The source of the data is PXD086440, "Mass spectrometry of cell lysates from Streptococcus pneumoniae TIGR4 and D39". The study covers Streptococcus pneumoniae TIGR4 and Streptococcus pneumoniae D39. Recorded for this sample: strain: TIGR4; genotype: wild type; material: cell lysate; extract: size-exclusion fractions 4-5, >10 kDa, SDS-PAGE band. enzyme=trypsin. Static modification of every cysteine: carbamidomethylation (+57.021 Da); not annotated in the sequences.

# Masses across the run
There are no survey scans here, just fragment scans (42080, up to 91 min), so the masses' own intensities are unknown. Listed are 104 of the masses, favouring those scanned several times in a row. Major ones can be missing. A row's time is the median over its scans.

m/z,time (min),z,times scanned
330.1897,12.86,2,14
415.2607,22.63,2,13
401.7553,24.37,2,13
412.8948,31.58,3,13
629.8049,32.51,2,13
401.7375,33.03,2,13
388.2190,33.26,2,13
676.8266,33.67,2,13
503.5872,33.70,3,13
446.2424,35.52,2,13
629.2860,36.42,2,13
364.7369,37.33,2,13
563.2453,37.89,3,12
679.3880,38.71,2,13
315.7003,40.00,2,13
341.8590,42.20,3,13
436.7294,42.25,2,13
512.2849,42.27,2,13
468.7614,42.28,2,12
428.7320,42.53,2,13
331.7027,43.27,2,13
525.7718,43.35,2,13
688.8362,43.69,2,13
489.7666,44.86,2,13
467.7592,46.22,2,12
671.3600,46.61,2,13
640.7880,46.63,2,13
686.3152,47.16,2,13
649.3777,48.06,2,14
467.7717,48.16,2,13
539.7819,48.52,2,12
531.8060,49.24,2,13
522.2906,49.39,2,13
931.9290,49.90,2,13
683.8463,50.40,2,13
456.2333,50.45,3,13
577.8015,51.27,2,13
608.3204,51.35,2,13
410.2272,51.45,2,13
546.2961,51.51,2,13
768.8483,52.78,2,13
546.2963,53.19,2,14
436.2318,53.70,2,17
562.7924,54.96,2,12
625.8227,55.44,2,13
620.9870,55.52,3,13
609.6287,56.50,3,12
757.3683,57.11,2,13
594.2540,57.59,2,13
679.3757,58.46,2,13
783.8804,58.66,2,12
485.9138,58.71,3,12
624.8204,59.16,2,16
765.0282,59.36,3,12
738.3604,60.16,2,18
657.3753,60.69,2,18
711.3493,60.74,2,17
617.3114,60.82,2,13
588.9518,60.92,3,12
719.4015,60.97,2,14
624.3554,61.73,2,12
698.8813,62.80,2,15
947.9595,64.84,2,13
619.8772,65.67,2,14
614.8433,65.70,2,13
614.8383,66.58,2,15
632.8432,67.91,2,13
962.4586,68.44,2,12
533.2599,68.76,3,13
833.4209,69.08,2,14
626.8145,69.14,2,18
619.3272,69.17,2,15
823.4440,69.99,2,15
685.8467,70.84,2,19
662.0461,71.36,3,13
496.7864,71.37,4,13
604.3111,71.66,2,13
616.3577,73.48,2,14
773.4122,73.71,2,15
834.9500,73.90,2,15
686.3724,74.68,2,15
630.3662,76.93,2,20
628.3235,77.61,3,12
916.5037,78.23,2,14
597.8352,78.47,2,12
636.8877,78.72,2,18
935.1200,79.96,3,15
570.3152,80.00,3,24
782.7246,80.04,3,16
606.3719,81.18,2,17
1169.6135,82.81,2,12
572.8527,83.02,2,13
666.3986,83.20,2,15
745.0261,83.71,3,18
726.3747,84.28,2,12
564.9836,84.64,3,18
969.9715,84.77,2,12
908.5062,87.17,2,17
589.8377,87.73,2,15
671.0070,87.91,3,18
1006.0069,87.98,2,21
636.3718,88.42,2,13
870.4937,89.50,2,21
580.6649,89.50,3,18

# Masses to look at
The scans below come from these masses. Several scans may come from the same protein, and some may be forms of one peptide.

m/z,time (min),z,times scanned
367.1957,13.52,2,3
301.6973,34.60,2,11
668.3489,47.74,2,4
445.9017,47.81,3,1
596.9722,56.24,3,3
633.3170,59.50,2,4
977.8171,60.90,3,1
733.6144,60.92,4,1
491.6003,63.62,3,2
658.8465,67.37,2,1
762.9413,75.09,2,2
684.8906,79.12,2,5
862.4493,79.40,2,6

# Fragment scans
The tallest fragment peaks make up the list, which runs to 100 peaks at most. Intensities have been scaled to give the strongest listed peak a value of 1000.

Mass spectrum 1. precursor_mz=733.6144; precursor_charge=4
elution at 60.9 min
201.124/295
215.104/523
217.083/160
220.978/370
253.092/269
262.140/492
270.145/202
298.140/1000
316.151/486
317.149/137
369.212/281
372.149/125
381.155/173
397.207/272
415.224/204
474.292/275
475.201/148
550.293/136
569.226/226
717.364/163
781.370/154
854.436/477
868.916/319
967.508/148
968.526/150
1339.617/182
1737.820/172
Best hit: VDTVVISTQHDPEATNEQIHQDVIDK, probability 0.90
Protein: S-adenosylmethionine synthase (metK, Q04LE0)
Peak labels: 262.140: y2 | 474.292: y4 | 717.364: y6 | 854.436: y7 | 967.508: y8 | 868.916: y15^2 | 215.104: b2 | 316.151: b3 | 415.224: b4 | 298.140: b3-H2O | 397.207: b4-H2O | 201.124: internal TV | 217.083: internal DT | 253.092: internal HD | 372.149: internal NEQ

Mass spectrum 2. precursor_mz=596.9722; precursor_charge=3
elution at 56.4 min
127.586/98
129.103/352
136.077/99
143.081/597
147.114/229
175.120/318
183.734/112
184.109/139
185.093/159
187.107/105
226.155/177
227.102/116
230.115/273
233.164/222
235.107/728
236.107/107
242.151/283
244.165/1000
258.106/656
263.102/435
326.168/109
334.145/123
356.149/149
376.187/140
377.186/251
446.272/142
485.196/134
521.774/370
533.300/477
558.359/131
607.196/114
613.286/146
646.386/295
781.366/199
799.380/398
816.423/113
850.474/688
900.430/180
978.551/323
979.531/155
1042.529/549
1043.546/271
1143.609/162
Best hit: AADFLQTPEEEKSVPK, probability 0.90
Protein: LemA protein (lemA, A0A0H2ZNX9)
Peak labels: 147.114: y1 | 244.165: y2 | 558.359: y5 | 1042.529: y9 | 521.774: y9^2 | 1143.609: y10 | 143.081: b2 | 258.106: b3 | 129.103: y1-H2O | 226.155: y2-H2O | 230.115: a3 | 376.187: internal DFL

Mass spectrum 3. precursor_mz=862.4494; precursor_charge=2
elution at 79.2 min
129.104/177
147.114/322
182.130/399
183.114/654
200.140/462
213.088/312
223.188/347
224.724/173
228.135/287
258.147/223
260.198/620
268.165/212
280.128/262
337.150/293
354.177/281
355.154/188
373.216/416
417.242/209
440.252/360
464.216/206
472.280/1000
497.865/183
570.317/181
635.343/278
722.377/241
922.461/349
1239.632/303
Best hit: QVSGIFAVAESYPDLK, probability 0.99
Protein: LemA protein (lemA, A0A0H2ZNX9)
Peak labels: 147.114: y1 | 260.198: y2 | 472.280: y4 | 635.343: y5 | 722.377: y6 | 922.461: y8 | 1239.632: y11 | 228.135: b2 | 129.104: y1-H2O | 354.177: b4-H2O | 200.140: a2 | 213.088: internal PD | 258.147: internal SGI

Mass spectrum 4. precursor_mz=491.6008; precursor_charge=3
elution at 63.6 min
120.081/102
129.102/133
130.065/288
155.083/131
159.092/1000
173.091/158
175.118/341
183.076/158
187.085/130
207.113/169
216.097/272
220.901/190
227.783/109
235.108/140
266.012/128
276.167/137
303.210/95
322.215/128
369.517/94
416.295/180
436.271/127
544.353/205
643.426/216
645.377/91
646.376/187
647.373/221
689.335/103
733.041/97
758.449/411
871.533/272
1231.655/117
Best hit: EAWSQIDVQLKR, probability 0.99
Protein: LemA protein (lemA, A0A0H2ZNX9)
Peak labels: 175.118: y1 | 303.210: y2 | 416.295: y3 | 544.353: y4 | 643.426: y5 | 322.215: y5^2 | 758.449: y6 | 871.533: y7 | 436.271: y7^2 | 183.076: b2-H2O | 173.091: a2 | 216.097: internal SQ | 159.092: immonium W

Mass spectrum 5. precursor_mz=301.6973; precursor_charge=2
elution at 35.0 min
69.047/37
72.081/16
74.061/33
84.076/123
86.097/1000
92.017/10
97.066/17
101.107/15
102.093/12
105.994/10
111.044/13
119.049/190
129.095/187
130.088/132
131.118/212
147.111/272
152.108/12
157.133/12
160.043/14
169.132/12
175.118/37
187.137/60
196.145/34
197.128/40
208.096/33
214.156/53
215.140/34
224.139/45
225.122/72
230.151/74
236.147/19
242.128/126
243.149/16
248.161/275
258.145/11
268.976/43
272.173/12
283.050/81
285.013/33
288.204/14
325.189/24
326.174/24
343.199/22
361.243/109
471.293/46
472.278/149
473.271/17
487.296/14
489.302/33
Best hit: unidentified

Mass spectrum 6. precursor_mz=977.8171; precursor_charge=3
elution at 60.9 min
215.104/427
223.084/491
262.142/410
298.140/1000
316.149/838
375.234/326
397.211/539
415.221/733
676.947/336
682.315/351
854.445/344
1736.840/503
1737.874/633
The same neutral mass as scan 1, in a different charge state and at about the same time. Recurring here: that scan's b2, b3, b4, y2 and y7.
Best hit: VDTVVISTQHDPEATNEQIHQDVIDK, probability 0.60
Protein: S-adenosylmethionine synthase (metK, Q04LE0), if the peptide is right
Peak labels: 262.142: y2 | 854.445: y7 | 1736.840: y15 | 215.104: b2 | 316.149: b3 | 415.221: b4 | 298.140: b3-H2O | 397.211: b4-H2O

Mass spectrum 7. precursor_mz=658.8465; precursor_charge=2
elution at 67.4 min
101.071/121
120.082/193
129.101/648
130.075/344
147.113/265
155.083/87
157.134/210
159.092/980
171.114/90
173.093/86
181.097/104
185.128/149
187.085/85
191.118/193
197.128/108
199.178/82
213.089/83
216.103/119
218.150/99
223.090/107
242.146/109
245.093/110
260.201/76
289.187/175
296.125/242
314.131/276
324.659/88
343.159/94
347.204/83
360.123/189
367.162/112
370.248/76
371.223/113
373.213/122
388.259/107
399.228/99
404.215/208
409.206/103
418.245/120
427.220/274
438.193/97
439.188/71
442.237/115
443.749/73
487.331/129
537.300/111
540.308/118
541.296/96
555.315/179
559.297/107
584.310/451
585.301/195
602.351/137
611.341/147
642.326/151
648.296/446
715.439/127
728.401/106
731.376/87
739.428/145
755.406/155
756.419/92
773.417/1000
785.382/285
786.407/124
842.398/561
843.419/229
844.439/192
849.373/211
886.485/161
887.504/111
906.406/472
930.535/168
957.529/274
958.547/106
Compared with scan 4, the neutral mass is about 156.10 Da lighter. Moved by the same mass: scan 4's y2 to 147.113 (y1 here), y3 to 260.201 (y2 here), y4 to 388.259 (y3 here), y5 to 487.331 (y4 here), y6 to 602.351 (y5 here).
Best hit: EAWSQIDVQLK, probability 0.99
Protein: LemA protein (lemA, A0A0H2ZNX9)
Peak labels: 147.113: y1 | 260.201: y2 | 388.259: y3 | 487.331: y4 | 602.351: y5 | 715.439: y6 | 930.535: y8 | 370.248: y3-H2O | 371.223: y3-NH3 | 173.093: a2 | 101.071: immonium Q | 159.092: immonium W

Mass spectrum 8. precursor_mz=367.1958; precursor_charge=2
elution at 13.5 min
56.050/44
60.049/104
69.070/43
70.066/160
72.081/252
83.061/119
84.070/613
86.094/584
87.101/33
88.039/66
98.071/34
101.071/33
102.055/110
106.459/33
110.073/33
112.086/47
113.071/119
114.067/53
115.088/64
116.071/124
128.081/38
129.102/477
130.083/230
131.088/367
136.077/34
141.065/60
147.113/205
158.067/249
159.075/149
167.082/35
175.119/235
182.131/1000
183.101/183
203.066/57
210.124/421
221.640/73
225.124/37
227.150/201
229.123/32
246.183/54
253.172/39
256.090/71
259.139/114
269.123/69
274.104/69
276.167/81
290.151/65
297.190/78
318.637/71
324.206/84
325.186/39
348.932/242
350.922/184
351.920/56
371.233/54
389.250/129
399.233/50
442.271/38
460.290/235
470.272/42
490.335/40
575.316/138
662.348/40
Best hit: ASDALTR, probability 0.99
Protein: LemA protein (lemA, A0A0H2ZNX9)
Peak labels: 175.119: y1 | 276.167: y2 | 389.250: y3 | 460.290: y4 | 575.316: y5 | 662.348: y6 | 159.075: b2 | 274.104: b3 | 259.139: y2-NH3 | 221.640: y4-H2O^2 | 141.065: b2-H2O | 256.090: b3-H2O | 86.094: immonium L/I | 88.039: immonium D | 112.086: immonium R-NH3

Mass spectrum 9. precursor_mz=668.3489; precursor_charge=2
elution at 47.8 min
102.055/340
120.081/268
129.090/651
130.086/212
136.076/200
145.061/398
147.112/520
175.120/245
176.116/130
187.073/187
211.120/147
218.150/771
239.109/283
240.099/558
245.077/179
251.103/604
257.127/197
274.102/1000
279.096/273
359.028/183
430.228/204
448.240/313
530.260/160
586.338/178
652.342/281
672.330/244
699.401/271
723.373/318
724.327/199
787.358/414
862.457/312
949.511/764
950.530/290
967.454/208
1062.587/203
Best hit: SGEISYLRPDAK, probability 0.99
Protein: S-adenosylmethionine synthase (metK, Q04LE0)
Peak labels: 147.112: y1 | 218.150: y2 | 430.228: y4 | 586.338: y5 | 699.401: y6 | 949.511: y8 | 1062.587: y9 | 145.061: b2 | 274.102: b3 | 130.086: y1-NH3 | 187.073: internal GE | 251.103: internal SY | 102.055: immonium E | 136.076: immonium Y

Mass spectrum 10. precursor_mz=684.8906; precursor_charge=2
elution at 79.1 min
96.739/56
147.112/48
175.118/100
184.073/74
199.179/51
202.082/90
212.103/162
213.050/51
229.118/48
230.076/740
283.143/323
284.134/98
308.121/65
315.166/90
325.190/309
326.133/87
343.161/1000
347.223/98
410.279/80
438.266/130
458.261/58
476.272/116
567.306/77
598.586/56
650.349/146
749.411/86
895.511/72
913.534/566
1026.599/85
Best hit: NDLLPNLIETVK, probability 0.99
Protein: LemA protein (lemA, A0A0H2ZNX9)
Peak labels: 147.112: y1 | 347.223: y3 | 476.272: y4 | 913.534: y8 | 1026.599: y9 | 230.076: b2 | 343.161: b3 | 458.261: y4-H2O | 895.511: y8-H2O | 213.050: b2-NH3 | 326.133: b3-NH3 | 202.082: a2 | 315.166: a3 | 212.103: internal PN | 229.118: internal DL | 438.266: internal LLPN

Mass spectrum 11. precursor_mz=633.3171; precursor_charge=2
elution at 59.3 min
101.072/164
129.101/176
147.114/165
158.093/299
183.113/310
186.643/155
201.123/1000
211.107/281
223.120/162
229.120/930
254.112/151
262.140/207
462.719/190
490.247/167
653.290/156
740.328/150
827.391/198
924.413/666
Best hit: EVIPSSYLDDK, probability 0.99
Protein: S-adenosylmethionine synthase (metK, Q04LE0)
Peak labels: 147.114: y1 | 262.140: y2 | 490.247: y4 | 827.391: y7 | 924.413: y8 | 462.719: y8^2 | 229.120: b2 | 129.101: y1-H2O | 211.107: b2-H2O | 201.123: a2

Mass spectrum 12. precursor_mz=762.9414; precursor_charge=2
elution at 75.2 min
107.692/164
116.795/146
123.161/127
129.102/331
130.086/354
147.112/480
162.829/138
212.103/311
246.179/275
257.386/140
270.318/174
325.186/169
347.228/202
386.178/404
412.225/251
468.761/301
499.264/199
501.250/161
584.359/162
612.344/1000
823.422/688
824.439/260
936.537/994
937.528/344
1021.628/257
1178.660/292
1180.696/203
Relative to scan 10, the neutral mass is about 156.10 Da heavier. Shared peaks include scan 10's y1 and y3. Moved by the same mass: scan 10's b2 to 386.178 (b3 here), b3 to 499.264 (b4 here).
Best hit: RNDLLPNLIETVK, probability 0.99
Protein: LemA protein (lemA, A0A0H2ZNX9)
Peak labels: 147.112: y1 | 246.179: y2 | 347.228: y3 | 386.178: b3 | 499.264: b4 | 612.344: b5 | 412.225: b7^2 | 936.537: b8 | 468.761: b8^2 | 1178.660: b10 | 129.102: y1-H2O | 130.086: y1-NH3 | 212.103: internal PN | 325.186: internal LPN

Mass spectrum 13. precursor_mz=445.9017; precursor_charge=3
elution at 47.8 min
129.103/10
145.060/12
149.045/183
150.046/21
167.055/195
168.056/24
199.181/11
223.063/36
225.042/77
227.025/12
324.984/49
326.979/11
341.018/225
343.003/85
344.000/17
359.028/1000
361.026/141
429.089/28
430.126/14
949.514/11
Best hit: SGEISYLRPDAK, probability 0.60
Protein: S-adenosylmethionine synthase (metK, Q04LE0), if the peptide is right
Peak labels: 949.514: y8 | 145.060: b2 | 129.103: y1-H2O

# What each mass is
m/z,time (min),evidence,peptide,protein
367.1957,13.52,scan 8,ASDALTR,lemA
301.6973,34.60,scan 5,unknown,-
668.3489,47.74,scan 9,SGEISYLRPDAK,metK
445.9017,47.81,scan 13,SGEISYLRPDAK (uncertain),"metK, if the peptide is right"
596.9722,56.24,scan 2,AADFLQTPEEEKSVPK,lemA
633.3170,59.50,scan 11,EVIPSSYLDDK,metK
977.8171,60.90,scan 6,VDTVVISTQHDPEATNEQIHQDVIDK (uncertain),"metK, if the peptide is right"
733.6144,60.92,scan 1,VDTVVISTQHDPEATNEQIHQDVIDK,metK
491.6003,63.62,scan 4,EAWSQIDVQLKR,lemA
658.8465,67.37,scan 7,EAWSQIDVQLK,lemA
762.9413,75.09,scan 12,RNDLLPNLIETVK,lemA
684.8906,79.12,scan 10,NDLLPNLIETVK,lemA
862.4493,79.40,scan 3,QVSGIFAVAESYPDLK,lemA

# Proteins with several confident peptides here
- Scans 1, 9 and 11: 3 peptides of S-adenosylmethionine synthase (metK, Q04LE0). These scans cover residues 166-177, 193-218 and 222-232 of its 396 residues. Scans 6 and 13 may belong here too.
- Scans 2, 3, 4, 7, 8, 10 and 12: 7 peptides of LemA protein (lemA, A0A0H2ZNX9). These scans cover residues 32-56, 88-110 and 163-178 of its 186 residues.